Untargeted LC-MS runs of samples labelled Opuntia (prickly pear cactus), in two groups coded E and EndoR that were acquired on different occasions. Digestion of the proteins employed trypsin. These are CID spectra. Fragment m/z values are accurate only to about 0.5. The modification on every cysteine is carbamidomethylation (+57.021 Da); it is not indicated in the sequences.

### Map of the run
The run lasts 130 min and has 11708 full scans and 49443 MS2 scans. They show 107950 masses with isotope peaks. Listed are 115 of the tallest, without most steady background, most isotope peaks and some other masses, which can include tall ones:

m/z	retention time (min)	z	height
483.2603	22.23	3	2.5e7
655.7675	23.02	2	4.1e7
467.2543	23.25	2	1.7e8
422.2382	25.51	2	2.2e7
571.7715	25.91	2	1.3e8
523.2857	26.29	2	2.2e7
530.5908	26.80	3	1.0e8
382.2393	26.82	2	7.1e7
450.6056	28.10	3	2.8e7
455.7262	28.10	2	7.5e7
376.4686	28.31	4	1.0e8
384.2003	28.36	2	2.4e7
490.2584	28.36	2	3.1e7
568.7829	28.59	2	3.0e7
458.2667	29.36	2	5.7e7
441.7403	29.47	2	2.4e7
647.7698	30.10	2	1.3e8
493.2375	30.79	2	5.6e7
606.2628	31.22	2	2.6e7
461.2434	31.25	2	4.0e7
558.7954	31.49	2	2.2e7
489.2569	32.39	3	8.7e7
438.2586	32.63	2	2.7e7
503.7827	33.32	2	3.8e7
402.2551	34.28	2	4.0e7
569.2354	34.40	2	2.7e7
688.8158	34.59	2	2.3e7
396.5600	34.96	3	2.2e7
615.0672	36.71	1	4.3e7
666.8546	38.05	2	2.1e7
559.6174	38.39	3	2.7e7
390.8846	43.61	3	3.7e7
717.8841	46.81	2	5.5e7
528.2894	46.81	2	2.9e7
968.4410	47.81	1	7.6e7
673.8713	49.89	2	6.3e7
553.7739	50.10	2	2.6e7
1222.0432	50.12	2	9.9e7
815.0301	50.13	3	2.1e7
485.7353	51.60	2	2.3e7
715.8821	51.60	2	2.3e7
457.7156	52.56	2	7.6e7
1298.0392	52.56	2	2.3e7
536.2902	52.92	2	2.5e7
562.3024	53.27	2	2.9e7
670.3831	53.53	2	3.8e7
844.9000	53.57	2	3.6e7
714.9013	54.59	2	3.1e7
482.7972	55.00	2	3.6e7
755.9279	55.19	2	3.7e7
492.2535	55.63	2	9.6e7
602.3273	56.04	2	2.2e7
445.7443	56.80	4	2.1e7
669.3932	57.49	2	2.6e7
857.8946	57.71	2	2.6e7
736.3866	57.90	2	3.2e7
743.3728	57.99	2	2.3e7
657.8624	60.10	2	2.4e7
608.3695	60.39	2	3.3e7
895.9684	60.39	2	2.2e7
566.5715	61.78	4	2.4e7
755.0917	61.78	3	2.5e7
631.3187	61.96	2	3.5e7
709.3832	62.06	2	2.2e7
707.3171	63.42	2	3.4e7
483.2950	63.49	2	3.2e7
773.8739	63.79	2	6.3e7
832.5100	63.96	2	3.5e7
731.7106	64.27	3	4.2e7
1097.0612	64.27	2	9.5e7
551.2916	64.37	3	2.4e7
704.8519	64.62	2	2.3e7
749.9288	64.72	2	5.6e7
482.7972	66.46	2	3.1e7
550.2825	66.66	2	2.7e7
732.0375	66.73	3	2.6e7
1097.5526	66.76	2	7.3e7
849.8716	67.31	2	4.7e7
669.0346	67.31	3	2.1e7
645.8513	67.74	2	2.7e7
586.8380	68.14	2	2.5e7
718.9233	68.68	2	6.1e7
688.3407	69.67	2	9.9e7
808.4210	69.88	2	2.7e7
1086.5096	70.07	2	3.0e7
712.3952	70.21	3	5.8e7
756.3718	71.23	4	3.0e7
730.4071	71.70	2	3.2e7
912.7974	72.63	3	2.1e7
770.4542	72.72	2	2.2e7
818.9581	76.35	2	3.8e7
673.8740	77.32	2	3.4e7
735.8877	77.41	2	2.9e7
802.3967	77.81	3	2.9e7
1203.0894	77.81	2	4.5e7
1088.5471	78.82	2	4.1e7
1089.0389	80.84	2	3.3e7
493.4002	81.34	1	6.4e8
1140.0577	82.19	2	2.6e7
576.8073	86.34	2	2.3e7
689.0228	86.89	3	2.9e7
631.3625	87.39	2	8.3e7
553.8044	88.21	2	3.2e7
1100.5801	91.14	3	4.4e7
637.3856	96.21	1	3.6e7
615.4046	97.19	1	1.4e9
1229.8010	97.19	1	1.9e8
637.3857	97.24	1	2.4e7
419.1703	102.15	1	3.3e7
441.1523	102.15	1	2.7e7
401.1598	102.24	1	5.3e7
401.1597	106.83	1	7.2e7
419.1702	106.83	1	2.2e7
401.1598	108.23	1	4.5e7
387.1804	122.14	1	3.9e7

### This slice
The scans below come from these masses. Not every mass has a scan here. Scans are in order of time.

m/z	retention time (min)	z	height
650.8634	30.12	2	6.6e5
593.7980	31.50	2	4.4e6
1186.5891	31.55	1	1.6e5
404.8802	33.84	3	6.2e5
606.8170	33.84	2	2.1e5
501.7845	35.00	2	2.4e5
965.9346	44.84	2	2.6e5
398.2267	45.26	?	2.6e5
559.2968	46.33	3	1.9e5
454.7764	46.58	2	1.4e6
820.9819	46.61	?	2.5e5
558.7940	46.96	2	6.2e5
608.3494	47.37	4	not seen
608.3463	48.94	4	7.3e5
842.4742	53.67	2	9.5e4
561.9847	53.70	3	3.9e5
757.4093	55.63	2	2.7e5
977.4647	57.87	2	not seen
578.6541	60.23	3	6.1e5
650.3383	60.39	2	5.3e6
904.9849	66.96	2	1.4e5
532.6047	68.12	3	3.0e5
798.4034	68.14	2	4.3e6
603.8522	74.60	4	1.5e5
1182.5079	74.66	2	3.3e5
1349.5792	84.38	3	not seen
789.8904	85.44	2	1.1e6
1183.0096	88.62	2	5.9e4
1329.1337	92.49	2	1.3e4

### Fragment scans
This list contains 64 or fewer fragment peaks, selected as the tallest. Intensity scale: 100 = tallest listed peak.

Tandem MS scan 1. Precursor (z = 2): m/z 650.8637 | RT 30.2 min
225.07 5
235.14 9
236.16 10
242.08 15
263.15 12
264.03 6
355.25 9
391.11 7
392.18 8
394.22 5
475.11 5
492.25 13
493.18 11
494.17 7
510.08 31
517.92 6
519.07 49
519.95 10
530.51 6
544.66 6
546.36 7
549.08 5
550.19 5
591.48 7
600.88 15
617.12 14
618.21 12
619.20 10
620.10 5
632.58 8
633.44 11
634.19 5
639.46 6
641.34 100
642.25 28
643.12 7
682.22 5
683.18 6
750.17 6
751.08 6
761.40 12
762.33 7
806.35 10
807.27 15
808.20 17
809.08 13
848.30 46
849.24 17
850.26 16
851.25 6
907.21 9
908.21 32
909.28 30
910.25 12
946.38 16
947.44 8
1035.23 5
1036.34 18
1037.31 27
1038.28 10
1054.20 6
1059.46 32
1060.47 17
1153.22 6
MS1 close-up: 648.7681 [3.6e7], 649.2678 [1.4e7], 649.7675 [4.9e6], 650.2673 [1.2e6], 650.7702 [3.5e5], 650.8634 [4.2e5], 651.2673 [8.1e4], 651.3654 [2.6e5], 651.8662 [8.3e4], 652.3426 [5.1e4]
Candidate: IQLGQGSAAQVTK 0.99
Identified fragments:
* 475.11 = y4
* 546.36 = y5
* 617.12 = y6
* 761.40 = y8
* 946.38 = y10
* 1059.46 = y11
* 242.08 = b2
* 355.25 = b3
* 225.07 = b2-NH3
* 394.22 = b4-H2O
* 762.33 = y8 isotope
* 947.44 = y10 isotope
* 1060.47 = y11 isotope

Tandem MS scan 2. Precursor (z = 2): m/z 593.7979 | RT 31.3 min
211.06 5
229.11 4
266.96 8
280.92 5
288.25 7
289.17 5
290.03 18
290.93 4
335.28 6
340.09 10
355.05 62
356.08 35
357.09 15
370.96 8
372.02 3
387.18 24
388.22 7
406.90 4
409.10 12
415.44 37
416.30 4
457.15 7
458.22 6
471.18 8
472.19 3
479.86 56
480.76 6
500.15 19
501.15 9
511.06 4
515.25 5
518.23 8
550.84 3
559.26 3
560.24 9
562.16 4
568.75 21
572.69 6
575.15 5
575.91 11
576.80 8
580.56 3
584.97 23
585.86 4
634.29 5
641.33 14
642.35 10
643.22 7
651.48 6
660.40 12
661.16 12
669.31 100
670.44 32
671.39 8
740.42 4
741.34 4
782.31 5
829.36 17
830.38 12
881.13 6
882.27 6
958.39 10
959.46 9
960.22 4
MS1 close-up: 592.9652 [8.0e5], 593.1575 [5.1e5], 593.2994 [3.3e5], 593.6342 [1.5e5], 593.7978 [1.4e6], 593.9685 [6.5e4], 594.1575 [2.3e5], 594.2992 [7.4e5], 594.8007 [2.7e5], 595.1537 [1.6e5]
Candidate: EVECPGQVLR 0.99
Identified fragments:
* 288.25 = y2
* 387.18 = y3
* 515.25 = y4
* 669.31 = y6
* 829.36 = y7
* 415.44 = y7²⁺
* 958.39 = y8
* 479.86 = y8²⁺
* 229.11 = b2
* 518.23 = b4
* 211.06 = b2-H2O
* 340.09 = b3-H2O
* 500.15 = b4-H2O
* 782.31 = b7-H2O
* 584.97 = prec-H2O²⁺
* 388.22 = y3 isotope
* 670.44 = y6 isotope
* 830.38 = y7 isotope

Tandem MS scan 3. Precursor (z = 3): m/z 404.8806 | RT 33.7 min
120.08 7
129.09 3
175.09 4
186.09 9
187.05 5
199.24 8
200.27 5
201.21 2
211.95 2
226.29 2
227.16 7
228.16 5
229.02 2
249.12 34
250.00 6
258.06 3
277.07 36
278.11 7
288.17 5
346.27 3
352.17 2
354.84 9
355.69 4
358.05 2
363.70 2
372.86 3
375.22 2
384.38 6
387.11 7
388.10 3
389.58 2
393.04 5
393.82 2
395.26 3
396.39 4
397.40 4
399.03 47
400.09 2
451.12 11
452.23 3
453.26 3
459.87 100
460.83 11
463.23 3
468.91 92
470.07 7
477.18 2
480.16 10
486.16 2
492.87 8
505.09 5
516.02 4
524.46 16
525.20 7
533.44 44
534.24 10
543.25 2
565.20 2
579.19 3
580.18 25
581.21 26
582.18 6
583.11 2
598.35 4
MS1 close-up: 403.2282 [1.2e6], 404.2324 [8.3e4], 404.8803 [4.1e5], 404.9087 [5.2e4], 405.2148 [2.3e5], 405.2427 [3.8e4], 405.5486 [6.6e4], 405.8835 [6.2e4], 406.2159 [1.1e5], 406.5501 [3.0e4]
Candidate: FEEVKEYIR 0.99
Identified fragments:
* 175.09 = y1
* 288.17 = y2
* 451.12 = y3
* 580.18 = y4
* 354.84 = y5²⁺
* 468.91 = y7²⁺
* 533.44 = y8²⁺
* 277.07 = b2
* 505.09 = b4
* 524.46 = y8-H2O²⁺
* 249.12 = a2
* 399.03 = prec-H2O³⁺
* 452.23 = y3 isotope

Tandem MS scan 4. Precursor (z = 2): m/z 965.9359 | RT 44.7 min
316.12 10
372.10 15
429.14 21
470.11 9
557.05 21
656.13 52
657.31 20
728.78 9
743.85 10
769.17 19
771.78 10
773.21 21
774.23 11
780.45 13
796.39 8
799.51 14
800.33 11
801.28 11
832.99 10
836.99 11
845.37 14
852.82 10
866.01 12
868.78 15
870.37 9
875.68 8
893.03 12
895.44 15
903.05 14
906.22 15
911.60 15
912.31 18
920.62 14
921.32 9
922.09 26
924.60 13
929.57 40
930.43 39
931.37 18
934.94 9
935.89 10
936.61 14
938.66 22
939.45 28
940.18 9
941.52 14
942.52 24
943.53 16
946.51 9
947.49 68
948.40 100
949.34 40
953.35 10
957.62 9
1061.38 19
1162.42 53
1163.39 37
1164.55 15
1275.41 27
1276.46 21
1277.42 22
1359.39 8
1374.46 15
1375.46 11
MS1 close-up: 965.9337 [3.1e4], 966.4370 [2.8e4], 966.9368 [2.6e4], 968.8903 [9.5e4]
Candidate: (+42.01)-AEEGQVITCQSTDHWK 0.99
Identified fragments:
* 470.11 = y3
* 773.21 = y6
* 1061.38 = y8
* 1162.42 = y9
* 1275.41 = y10
* 1374.46 = y11
* 780.45 = y13²⁺
* 372.10 = b3
* 429.14 = b4
* 557.05 = b5
* 656.13 = b6
* 769.17 = b7
* 870.37 = b8
* 657.31 = b6 isotope
* 774.23 = y6 isotope
* 1163.39 = y9 isotope
* 1276.46 = y10 isotope
* 1375.46 = y11 isotope

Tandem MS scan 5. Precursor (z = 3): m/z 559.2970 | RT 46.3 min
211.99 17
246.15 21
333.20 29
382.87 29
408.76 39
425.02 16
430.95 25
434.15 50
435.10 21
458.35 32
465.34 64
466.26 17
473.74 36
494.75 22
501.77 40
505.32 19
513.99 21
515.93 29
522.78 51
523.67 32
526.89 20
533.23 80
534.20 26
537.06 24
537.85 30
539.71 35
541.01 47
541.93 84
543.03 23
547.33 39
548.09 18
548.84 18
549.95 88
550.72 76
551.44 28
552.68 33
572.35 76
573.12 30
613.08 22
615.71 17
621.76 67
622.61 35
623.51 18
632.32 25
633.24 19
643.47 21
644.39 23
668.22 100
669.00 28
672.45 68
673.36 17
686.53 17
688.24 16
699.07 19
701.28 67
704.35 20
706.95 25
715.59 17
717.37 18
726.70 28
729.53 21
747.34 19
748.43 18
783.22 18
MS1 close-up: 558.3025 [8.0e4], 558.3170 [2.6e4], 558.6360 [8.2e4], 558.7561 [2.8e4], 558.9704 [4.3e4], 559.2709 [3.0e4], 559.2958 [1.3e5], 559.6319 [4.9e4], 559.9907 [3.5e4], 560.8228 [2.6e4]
Candidate: DRYPGVQIDVVTSAR 0.99
Identified fragments:
* 246.15 = y2
* 333.20 = y3
* 434.15 = y4
* 533.23 = y5
* 632.32 = y6
* 747.34 = y7
* 430.95 = y8²⁺
* 494.75 = y9²⁺
* 688.24 = b6
* 408.76 = b7²⁺
* 465.34 = b8²⁺
* 522.78 = b9²⁺
* 572.35 = b10²⁺
* 672.45 = b12²⁺
* 621.76 = b11²⁺ or y12²⁺
* 534.20 = y5 isotope

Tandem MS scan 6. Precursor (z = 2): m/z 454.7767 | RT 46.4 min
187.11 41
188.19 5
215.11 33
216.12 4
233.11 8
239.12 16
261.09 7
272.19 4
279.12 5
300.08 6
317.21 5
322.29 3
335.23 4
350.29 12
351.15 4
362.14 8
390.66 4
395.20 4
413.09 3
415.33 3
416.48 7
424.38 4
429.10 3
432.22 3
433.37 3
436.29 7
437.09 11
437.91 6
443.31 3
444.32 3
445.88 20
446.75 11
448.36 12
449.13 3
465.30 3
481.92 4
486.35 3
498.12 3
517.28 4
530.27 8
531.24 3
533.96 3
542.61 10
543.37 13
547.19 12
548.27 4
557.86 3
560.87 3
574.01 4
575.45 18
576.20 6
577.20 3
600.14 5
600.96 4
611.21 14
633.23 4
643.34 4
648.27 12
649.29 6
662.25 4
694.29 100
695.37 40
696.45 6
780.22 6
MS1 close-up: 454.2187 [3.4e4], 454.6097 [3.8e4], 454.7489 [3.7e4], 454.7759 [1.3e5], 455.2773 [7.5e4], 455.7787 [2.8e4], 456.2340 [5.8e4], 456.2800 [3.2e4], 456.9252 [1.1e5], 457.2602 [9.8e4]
Candidate: TLFVLTSK 0.60
Identified fragments:
* 335.23 = y3
* 448.36 = y4
* 547.19 = y5
* 694.29 = y6
* 215.11 = b2
* 362.14 = b3
* 530.27 = y5-NH3
* 443.31 = b4-H2O
* 187.11 = a2
* 445.88 = prec-H2O²⁺
* 531.24 = y5-NH3 isotope
* 548.27 = y5 isotope
* 695.37 = y6 isotope

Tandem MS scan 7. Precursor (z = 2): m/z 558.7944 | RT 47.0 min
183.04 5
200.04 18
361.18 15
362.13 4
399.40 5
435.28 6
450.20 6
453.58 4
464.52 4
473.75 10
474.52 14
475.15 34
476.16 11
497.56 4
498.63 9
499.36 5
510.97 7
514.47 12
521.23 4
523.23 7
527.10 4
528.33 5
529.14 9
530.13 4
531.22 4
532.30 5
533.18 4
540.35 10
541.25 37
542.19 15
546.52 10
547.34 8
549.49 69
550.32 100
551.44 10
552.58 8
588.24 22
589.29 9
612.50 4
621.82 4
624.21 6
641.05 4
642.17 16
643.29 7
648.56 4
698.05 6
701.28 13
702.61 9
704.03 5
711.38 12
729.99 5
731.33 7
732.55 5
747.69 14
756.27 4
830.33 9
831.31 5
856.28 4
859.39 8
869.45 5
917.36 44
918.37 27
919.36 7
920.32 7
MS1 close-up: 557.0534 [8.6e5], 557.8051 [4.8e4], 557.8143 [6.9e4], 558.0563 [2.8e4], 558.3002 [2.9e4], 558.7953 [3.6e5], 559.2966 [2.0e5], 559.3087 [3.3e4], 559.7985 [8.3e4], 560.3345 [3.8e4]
Candidate: AQSELLNWR 0.99
Identified fragments:
* 361.18 = y2
* 475.15 = y3
* 588.24 = y4
* 701.28 = y5
* 830.33 = y6
* 917.36 = y7
* 523.23 = y8²⁺
* 200.04 = b2
* 529.14 = b5
* 642.17 = b6
* 756.27 = b7
* 183.04 = b2-NH3
* 624.21 = b6-H2O
* 549.49 = prec-H2O²⁺
* 362.13 = y2 isotope
* 476.16 = y3 isotope
* 530.13 = b5 isotope
* 589.29 = y4 isotope
* 643.29 = b6 isotope
* 831.31 = y6 isotope
* 918.37 = y7 isotope

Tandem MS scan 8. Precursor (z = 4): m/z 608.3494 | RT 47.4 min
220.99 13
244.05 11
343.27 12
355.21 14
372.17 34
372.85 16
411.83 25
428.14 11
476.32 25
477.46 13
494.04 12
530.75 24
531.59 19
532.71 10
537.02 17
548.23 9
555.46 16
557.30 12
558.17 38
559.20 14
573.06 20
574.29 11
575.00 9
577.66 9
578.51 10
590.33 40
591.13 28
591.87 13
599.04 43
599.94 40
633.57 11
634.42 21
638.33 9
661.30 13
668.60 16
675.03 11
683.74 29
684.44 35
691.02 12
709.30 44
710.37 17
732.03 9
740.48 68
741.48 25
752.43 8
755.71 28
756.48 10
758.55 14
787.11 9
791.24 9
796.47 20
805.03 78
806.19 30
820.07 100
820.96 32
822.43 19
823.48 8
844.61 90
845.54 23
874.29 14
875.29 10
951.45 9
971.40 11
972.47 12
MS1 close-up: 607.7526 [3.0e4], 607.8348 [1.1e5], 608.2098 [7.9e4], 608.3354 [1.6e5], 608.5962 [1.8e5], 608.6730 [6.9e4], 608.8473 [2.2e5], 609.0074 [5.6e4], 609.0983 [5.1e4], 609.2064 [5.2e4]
Candidate: GTLRPLAIELTRPPGN(+0.98)GKPQWK 0.85
Identified fragments:
* 558.17 = y4
* 372.17 = y6²⁺
* 633.57 = y11²⁺
* 683.74 = y12²⁺
* 740.48 = y13²⁺
* 805.03 = y14²⁺
* 428.14 = b4
* 638.33 = b6
* 709.30 = b7
* 355.21 = b7²⁺
* 822.43 = b8
* 411.83 = b8²⁺
* 951.45 = b9
* 476.32 = b9²⁺
* 661.30 = b12²⁺
* 758.55 = b14²⁺
* 787.11 = b15²⁺
* 844.61 = b16²⁺
* 244.05 = a3
* 559.20 = y4 isotope
* 710.37 = b7 isotope
* 823.48 = b8 isotope

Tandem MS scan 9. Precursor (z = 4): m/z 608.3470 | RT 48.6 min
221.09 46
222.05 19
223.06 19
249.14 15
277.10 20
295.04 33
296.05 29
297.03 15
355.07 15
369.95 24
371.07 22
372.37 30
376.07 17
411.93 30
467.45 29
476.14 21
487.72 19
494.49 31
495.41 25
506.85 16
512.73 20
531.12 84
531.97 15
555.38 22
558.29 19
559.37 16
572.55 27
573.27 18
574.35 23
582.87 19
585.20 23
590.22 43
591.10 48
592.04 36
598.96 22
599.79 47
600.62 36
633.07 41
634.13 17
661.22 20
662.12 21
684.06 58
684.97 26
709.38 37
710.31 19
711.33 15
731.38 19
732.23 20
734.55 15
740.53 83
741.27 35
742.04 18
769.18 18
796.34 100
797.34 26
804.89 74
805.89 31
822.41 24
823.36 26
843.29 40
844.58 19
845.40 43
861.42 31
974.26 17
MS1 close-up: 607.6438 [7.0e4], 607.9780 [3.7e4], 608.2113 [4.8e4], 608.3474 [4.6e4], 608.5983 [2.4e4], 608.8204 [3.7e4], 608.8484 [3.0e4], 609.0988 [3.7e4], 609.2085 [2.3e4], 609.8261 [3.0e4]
Same precursor as scan 8. Recurring here: that scan's b8, b8²⁺, b16²⁺, y4, y6²⁺, y12²⁺, y13²⁺ and y14²⁺.
Candidate: GTLRPLAIELTRPPGN(+0.98)GKPQWK 0.80
Identified fragments:
* 558.29 = y4
* 372.37 = y6²⁺
* 506.85 = y9²⁺
* 555.38 = y10²⁺
* 684.06 = y12²⁺
* 740.53 = y13²⁺
* 804.89 = y14²⁺
* 861.42 = y15²⁺
* 709.38 = b7
* 822.41 = b8
* 411.93 = b8²⁺
* 844.58 = b16²⁺
* 710.31 = b7 isotope

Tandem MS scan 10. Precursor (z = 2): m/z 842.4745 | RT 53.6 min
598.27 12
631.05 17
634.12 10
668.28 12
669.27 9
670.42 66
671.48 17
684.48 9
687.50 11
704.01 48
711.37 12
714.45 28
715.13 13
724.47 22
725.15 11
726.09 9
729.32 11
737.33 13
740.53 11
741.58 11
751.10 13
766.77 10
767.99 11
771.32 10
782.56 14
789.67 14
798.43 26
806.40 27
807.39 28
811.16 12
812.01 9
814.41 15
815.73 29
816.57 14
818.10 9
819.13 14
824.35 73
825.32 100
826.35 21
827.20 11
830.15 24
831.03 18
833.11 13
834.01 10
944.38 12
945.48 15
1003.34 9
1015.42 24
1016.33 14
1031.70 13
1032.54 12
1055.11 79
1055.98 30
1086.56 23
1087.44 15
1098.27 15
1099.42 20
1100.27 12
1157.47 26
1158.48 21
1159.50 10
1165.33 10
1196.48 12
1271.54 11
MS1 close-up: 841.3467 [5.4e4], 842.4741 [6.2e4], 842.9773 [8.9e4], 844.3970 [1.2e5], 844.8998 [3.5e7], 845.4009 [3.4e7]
Candidate: KADVIAAANTAAEVALR 0.90
Identified fragments:
* 729.32 = y7
* 944.38 = y9
* 1015.42 = y10
* 1086.56 = y11
* 1157.47 = y12
* 598.27 = b6
* 1016.33 = y10 isotope
* 1087.44 = y11 isotope
* 1158.48 = y12 isotope

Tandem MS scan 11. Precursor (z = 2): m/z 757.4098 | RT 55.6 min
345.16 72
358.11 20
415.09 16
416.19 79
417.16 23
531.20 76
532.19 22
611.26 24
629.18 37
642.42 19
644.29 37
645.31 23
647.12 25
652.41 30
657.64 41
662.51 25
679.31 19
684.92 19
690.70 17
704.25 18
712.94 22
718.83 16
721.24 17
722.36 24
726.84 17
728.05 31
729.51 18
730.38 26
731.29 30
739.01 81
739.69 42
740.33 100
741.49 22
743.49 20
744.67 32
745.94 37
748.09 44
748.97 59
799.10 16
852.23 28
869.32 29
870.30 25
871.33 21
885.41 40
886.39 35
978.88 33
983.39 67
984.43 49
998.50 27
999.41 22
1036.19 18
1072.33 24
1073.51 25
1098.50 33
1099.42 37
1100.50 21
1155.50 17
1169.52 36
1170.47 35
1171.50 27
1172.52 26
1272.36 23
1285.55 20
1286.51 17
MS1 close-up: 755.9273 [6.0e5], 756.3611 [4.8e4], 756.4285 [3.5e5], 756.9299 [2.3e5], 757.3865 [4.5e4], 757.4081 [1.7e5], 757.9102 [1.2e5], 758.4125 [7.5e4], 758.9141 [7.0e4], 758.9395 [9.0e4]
Candidate: VDEATLQLLDAPTK 0.99
Identified fragments:
* 345.16 = y3
* 416.19 = y4
* 531.20 = y5
* 644.29 = y6
* 885.41 = y8
* 998.50 = y9
* 1099.42 = y10
* 415.09 = b4
* 629.18 = b6
* 983.39 = b9
* 1098.50 = b10
* 1169.52 = b11
* 611.26 = b6-H2O
* 748.09 = prec-H2O²⁺
* 417.16 = y4 isotope
* 532.19 = y5 isotope
* 984.43 = b9 isotope
* 1100.50 = y10 isotope

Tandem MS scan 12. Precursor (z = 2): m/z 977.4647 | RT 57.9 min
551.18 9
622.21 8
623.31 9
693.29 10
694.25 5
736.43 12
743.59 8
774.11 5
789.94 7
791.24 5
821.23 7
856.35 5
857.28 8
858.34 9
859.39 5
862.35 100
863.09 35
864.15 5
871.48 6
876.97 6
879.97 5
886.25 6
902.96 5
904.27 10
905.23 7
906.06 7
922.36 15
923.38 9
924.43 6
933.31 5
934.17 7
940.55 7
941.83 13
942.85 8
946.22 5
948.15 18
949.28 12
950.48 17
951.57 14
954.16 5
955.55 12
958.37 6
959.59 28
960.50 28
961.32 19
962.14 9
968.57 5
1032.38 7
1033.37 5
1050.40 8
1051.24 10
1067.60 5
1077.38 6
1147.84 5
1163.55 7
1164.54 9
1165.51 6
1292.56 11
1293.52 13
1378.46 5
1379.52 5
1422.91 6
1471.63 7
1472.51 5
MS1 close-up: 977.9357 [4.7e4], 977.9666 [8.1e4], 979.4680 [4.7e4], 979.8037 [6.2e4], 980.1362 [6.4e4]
Candidate: MEDLSSQLQTQAAEQFK 0.90
Identified fragments:
* 551.18 = y4
* 622.21 = y5
* 693.29 = y6
* 821.23 = y7
* 922.36 = y8
* 1050.40 = y9
* 1163.55 = y10
* 789.94 = y14²⁺
* 791.24 = b7
* 904.27 = b8
* 886.25 = b8-H2O
* 968.57 = prec-H2O²⁺
* 694.25 = y6 isotope
* 905.23 = b8 isotope
* 923.38 = y8 isotope

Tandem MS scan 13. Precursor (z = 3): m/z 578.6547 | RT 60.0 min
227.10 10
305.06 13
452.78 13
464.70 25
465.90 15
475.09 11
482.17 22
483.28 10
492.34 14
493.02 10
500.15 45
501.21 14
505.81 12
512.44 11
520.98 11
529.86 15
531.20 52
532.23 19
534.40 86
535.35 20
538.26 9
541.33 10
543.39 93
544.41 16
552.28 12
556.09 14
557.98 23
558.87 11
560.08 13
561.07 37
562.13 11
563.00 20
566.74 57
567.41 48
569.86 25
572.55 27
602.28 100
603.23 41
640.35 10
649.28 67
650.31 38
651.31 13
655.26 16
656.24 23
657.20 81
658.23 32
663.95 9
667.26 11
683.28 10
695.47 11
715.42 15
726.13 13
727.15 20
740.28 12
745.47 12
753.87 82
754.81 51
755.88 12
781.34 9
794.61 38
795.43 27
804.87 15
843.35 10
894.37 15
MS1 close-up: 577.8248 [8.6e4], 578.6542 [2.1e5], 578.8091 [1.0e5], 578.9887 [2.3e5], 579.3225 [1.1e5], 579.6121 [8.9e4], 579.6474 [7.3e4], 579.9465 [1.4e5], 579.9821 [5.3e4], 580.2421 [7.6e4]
Candidate: KFPYIPGTDLAGEVVK 0.99
Identified fragments:
* 531.20 = y5
* 602.28 = y6
* 715.42 = y7
* 543.39 = y11²⁺
* 649.28 = b5
* 452.78 = b8²⁺
* 566.74 = b10²⁺
* 695.47 = b13²⁺
* 794.61 = b15²⁺
* 532.23 = y5 isotope
* 603.23 = y6 isotope

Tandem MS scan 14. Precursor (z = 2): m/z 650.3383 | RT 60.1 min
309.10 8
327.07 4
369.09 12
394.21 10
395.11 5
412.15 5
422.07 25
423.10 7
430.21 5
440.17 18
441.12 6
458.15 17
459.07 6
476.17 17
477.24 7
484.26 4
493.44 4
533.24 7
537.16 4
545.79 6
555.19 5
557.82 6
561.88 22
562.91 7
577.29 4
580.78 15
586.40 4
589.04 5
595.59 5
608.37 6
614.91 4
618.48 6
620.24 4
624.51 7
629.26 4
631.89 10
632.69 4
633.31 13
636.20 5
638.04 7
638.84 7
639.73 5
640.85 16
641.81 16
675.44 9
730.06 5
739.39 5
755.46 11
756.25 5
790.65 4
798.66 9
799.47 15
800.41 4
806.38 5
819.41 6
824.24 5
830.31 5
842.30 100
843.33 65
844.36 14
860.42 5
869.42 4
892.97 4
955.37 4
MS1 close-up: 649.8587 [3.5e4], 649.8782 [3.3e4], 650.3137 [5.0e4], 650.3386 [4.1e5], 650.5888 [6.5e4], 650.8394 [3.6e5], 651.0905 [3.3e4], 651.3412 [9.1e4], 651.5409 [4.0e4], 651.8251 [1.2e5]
Candidate: EGASLPVGLWDR 0.90
Identified fragments:
* 476.17 = y3
* 842.30 = y7
* 422.07 = y7²⁺
* 458.15 = b5
* 555.19 = b6
* 629.26 = y5-NH3
* 327.07 = b4-H2O
* 440.17 = b5-H2O
* 537.16 = b6-H2O
* 636.20 = b7-H2O
* 806.38 = b9-H2O
* 430.21 = a5
* 441.12 = b5-H2O isotope
* 477.24 = y3 isotope
* 843.33 = y7 isotope

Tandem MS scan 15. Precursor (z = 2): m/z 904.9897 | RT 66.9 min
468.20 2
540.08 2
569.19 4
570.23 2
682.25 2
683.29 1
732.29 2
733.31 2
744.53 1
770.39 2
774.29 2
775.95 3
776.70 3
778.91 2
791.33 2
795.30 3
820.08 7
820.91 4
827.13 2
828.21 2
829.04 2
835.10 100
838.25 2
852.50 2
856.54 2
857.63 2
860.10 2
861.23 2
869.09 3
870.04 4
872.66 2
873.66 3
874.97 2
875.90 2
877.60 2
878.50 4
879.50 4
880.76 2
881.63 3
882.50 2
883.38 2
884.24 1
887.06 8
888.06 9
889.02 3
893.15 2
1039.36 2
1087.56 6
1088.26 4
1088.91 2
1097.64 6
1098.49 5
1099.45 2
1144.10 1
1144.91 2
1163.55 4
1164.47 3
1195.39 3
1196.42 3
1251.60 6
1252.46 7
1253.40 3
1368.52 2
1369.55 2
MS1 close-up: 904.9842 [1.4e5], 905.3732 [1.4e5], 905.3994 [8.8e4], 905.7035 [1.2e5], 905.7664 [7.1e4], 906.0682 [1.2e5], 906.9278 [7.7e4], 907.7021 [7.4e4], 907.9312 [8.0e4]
Candidate: LLDVSSGENVLLTTYGK 0.75; or DSHVMLSRIGLGRNPR with an M+1 precursor 0.10
More than one sequence is compatible with the scan.
Identified fragments, assuming the first:
* 682.25 = y6
* 795.30 = y7

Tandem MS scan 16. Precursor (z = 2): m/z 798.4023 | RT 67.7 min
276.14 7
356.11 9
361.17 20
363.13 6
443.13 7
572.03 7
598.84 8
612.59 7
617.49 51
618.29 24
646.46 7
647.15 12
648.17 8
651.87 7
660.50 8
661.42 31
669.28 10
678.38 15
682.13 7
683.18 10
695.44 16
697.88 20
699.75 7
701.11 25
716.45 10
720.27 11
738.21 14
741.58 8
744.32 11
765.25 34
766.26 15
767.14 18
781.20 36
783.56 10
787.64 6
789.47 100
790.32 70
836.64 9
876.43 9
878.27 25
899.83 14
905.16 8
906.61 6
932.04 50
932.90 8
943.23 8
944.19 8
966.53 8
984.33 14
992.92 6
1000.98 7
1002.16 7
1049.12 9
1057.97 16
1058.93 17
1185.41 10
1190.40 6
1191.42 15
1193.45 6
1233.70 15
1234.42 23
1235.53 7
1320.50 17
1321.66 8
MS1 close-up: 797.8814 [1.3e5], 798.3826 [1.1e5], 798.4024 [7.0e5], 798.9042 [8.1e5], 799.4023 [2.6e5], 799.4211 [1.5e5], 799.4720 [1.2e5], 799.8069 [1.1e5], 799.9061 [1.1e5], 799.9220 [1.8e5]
Candidate: QFSPEEISSMVLTK 0.90
Identified fragments:
* 361.17 = y3
* 678.38 = y6
* 765.25 = y7
* 878.27 = y8
* 1233.70 = y11
* 617.49 = y11²⁺
* 1320.50 = y12
* 276.14 = b2
* 363.13 = b3
* 651.87 = y12-H2O²⁺
* 572.03 = b5-NH3
* 701.11 = b6-NH3
* 789.47 = prec-H2O²⁺
* 766.26 = y7 isotope
* 1321.66 = y12 isotope

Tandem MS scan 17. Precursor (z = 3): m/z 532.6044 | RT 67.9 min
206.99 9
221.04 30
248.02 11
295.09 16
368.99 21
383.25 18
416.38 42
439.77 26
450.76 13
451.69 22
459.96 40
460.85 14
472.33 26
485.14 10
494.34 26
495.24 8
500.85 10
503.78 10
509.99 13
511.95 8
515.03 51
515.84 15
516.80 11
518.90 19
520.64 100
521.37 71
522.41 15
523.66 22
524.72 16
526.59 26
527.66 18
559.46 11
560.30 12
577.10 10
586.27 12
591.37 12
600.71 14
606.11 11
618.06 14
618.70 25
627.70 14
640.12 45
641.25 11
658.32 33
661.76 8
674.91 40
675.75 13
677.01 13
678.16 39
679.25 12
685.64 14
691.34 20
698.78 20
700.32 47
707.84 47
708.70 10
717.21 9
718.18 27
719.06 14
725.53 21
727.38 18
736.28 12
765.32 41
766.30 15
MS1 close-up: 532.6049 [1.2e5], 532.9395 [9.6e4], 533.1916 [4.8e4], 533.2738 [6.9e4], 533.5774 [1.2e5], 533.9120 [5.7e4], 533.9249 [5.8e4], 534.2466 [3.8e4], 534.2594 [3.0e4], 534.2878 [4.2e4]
Candidate: QFSPEEISSMVLTK 0.99
Identified fragments:
* 678.16 = y6
* 765.32 = y7
* 383.25 = y7²⁺
* 439.77 = y8²⁺
* 718.18 = b6
* 416.38 = b7²⁺
* 618.06 = b11²⁺
* 674.91 = b12²⁺
* 248.02 = y2 or a2
* 526.59 = prec-H2O³⁺
* 679.25 = y6 isotope
* 719.06 = b6 isotope
* 766.30 = y7 isotope

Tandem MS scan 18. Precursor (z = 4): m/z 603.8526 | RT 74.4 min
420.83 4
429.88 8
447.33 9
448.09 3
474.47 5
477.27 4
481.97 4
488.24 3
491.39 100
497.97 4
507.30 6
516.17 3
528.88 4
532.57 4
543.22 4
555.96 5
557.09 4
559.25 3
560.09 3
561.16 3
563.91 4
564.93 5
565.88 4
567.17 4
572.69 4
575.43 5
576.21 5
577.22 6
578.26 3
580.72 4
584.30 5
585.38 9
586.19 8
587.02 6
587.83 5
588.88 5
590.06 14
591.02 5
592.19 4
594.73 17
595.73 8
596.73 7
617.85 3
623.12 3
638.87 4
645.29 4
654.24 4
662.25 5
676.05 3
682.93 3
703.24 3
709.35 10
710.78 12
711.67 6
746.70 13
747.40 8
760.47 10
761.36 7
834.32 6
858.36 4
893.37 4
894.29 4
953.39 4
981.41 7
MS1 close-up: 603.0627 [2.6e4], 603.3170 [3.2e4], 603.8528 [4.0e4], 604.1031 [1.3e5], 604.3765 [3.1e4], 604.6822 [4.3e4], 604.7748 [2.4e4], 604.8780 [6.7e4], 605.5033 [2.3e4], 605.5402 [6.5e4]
Candidate: KVKPDVLLGLSGVGGVFTEEVLR 0.99
Identified fragments:
* 710.78 = b15²⁺
* 590.06 = b18³⁺
* 709.35 = b21³⁺
* 447.33 = b8²⁺ or y7²⁺
* 746.70 = y6 or b22³⁺
* 760.47 = y15²⁺ or b16²⁺

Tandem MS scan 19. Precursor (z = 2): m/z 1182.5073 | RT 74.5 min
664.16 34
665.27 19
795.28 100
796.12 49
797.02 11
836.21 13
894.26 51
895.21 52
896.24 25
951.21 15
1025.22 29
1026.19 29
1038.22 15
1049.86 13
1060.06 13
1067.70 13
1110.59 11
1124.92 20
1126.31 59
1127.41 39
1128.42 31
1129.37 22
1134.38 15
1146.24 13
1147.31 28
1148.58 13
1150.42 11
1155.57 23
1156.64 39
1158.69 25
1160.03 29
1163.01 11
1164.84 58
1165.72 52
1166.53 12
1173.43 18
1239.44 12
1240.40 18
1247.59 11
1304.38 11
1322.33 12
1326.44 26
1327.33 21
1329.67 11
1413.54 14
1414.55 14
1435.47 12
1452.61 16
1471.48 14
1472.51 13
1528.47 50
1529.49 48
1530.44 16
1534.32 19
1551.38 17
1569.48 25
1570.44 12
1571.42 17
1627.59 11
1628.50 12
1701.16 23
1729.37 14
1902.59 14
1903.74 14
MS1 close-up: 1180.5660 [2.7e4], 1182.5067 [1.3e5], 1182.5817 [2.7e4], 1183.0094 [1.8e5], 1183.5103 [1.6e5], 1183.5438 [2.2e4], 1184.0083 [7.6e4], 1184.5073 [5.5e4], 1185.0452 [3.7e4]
Candidate: CSDVSSTVDASLTM(+15.99)VMGDDMVK 0.90
Identified fragments:
* 664.16 = y6
* 795.28 = y7
* 894.26 = y8
* 1413.54 = y13
* 1528.47 = y14
* 1627.59 = y15
* 1902.59 = y18
* 836.21 = b8
* 951.21 = b9
* 1569.48 = b15
* 1452.61 = b14-H2O
* 1173.43 = prec-H2O²⁺
* 665.27 = y6 isotope
* 796.12 = y7 isotope
* 1414.55 = y13 isotope
* 1529.49 = y14 isotope
* 1570.44 = b15 isotope
* 1628.50 = y15 isotope
* 1903.74 = y18 isotope

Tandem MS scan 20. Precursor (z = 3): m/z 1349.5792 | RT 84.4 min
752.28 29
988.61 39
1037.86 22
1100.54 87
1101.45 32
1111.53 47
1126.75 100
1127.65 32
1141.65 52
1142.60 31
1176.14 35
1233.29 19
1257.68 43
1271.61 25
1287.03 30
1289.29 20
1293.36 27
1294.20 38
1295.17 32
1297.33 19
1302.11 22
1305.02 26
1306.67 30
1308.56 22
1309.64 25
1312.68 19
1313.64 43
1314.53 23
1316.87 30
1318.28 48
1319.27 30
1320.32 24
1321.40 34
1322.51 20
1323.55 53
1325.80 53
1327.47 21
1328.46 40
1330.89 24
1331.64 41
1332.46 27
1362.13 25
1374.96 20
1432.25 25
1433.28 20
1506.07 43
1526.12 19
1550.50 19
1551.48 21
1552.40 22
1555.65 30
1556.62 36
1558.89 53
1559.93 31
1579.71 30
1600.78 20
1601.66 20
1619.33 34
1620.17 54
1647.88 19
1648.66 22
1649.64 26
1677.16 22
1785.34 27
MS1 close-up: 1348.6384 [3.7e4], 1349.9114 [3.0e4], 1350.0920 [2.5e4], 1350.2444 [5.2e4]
Candidate: SFNEGCDGGLM(+15.99)DYAYEFVVQNHGIDTEDDYPFLGR 0.90
Identified fragments:
* 752.28 = y6
* 1111.53 = y9
* 1327.47 = y11
* 988.61 = y17²⁺
* 1037.86 = y18²⁺
* 1176.14 = y20²⁺
* 1257.68 = y21²⁺
* 1293.36 = y22²⁺
* 1374.96 = y23²⁺
* 1432.25 = y24²⁺
* 1506.07 = y25²⁺
* 1619.33 = y28²⁺
* 1677.16 = y29²⁺
* 1785.34 = y31²⁺
* 1309.64 = y11-H2O
* 1271.61 = y33³⁺ or a12

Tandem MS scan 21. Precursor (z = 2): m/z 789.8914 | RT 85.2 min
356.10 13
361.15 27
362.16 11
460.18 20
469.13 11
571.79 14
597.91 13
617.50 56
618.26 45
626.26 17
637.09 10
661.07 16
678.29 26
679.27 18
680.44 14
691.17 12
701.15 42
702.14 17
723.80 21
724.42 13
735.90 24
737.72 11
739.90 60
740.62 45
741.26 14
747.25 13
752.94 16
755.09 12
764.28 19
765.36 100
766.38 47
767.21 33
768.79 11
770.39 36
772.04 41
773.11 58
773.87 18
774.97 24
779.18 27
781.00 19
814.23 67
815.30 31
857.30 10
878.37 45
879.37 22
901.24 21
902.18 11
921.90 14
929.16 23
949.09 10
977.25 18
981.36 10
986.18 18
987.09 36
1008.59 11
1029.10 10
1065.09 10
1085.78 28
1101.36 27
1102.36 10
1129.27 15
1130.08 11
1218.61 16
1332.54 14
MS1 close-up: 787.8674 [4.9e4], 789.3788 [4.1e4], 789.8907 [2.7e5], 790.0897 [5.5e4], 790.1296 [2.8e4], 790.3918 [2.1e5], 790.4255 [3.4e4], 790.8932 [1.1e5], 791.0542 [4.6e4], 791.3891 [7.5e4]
Against scan 16, the neutral mass is about 17.02 Da lighter. Recurring here: scan 16's y3, y6, y7, y8 and y11²⁺.
Candidate: (-17.03)-QFSPEEISSMVLTK 0.99
Identified fragments:
* 361.15 = y3
* 460.18 = y4
* 678.29 = y6
* 765.36 = y7
* 878.37 = y8
* 617.50 = y11²⁺
* 701.15 = b6
* 814.23 = b7
* 901.24 = b8
* 747.25 = y7-H2O
* 1101.36 = b10-H2O
* 781.00 = prec-H2O²⁺
* 702.14 = b6 isotope
* 766.38 = y7 isotope
* 815.30 = b7 isotope
* 879.37 = y8 isotope
* 902.18 = b8 isotope

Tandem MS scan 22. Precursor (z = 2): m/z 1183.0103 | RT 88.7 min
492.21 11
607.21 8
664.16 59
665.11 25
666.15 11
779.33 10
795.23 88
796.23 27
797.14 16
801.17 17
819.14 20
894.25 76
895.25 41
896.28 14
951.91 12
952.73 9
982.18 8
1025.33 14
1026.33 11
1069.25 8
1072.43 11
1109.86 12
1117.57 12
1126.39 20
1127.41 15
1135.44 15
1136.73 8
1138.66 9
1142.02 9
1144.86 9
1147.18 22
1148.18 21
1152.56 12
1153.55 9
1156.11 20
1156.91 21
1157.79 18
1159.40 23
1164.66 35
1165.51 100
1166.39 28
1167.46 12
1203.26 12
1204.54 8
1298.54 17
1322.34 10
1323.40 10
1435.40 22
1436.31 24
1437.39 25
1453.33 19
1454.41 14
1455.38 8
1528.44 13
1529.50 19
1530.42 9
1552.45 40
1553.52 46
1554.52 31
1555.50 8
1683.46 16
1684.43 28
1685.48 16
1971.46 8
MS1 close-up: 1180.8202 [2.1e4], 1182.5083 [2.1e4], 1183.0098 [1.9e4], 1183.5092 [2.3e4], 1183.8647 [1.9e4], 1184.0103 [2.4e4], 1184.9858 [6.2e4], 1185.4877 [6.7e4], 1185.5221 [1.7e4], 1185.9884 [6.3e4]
Candidate: CSDVSSTVDASLTM(+15.99)VMGDDMVK with an M+1 precursor 0.60
Identified fragments:
* 492.21 = y4
* 607.21 = y5
* 664.16 = y6
* 795.23 = y7
* 894.25 = y8
* 1528.44 = y14
* 951.91 = y18²⁺
* 1204.54 = b12-H2O
* 665.11 = y6 isotope
* 796.23 = y7 isotope
* 895.25 = y8 isotope

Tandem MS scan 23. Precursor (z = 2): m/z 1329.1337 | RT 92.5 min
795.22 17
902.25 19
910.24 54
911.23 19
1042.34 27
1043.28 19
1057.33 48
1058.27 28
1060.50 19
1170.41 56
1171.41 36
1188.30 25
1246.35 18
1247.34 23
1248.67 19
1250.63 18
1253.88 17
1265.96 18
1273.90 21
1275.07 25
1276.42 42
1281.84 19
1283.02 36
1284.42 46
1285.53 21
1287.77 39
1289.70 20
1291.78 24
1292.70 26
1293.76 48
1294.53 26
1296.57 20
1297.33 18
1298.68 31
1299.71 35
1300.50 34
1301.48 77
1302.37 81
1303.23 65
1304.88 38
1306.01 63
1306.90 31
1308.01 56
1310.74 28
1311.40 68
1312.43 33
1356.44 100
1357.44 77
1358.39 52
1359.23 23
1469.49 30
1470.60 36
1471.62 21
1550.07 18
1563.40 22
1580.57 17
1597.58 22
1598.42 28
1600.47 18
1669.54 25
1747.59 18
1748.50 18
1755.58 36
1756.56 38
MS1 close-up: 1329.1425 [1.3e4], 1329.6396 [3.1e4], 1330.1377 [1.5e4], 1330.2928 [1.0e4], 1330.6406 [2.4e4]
Candidate: DLESSEQLSAQIGELFDESQIYR 0.90
Identified fragments:
* 795.22 = y6
* 910.24 = y7
* 1057.33 = y8
* 1170.41 = y9
* 1356.44 = y11
* 1597.58 = y13
* 1755.58 = y15
* 902.25 = b8
* 1188.30 = b11
* 1301.48 = b12
* 1600.47 = b15
* 1747.59 = b16
* 1580.57 = y13-NH3
* 1042.34 = b10-H2O
* 1469.49 = y12 or b14-H2O
* 911.23 = y7 isotope
* 1058.27 = y8 isotope
* 1171.41 = y9 isotope
* 1357.44 = y11 isotope
* 1748.50 = b16 isotope
* 1756.56 = y15 isotope

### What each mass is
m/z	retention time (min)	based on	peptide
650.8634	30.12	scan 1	IQLGQGSAAQVTK
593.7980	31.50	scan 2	EVECPGQVLR
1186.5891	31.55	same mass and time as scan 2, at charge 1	EVECPGQVLR
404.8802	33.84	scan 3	FEEVKEYIR
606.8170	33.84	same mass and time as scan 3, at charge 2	FEEVKEYIR
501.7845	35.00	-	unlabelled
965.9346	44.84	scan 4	(+42.01)-AEEGQVITCQSTDHWK
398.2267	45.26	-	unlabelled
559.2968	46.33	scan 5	DRYPGVQIDVVTSAR
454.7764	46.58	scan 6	TLFVLTSK (uncertain)
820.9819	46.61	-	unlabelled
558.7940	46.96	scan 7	AQSELLNWR
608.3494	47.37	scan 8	GTLRPLAIELTRPPGN(+0.98)GKPQWK
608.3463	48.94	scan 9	GTLRPLAIELTRPPGN(+0.98)GKPQWK (uncertain)
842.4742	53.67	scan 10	KADVIAAANTAAEVALR
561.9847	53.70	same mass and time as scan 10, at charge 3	KADVIAAANTAAEVALR
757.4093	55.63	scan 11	VDEATLQLLDAPTK
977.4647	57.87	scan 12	MEDLSSQLQTQAAEQFK
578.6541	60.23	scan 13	KFPYIPGTDLAGEVVK
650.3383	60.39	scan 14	EGASLPVGLWDR
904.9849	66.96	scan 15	LLDVSSGENVLLTTYGK (uncertain)
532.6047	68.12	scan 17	QFSPEEISSMVLTK
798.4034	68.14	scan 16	QFSPEEISSMVLTK
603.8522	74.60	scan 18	KVKPDVLLGLSGVGGVFTEEVLR
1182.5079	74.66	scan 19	CSDVSSTVDASLTM(+15.99)VMGDDMVK
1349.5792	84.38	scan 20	SFNEGCDGGLM(+15.99)DYAYEFVVQNHGIDTEDDYPFLGR
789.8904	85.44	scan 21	(-17.03)-QFSPEEISSMVLTK
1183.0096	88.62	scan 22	CSDVSSTVDASLTM(+15.99)VMGDDMVK with an M+1 precursor (uncertain)
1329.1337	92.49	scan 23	DLESSEQLSAQIGELFDESQIYR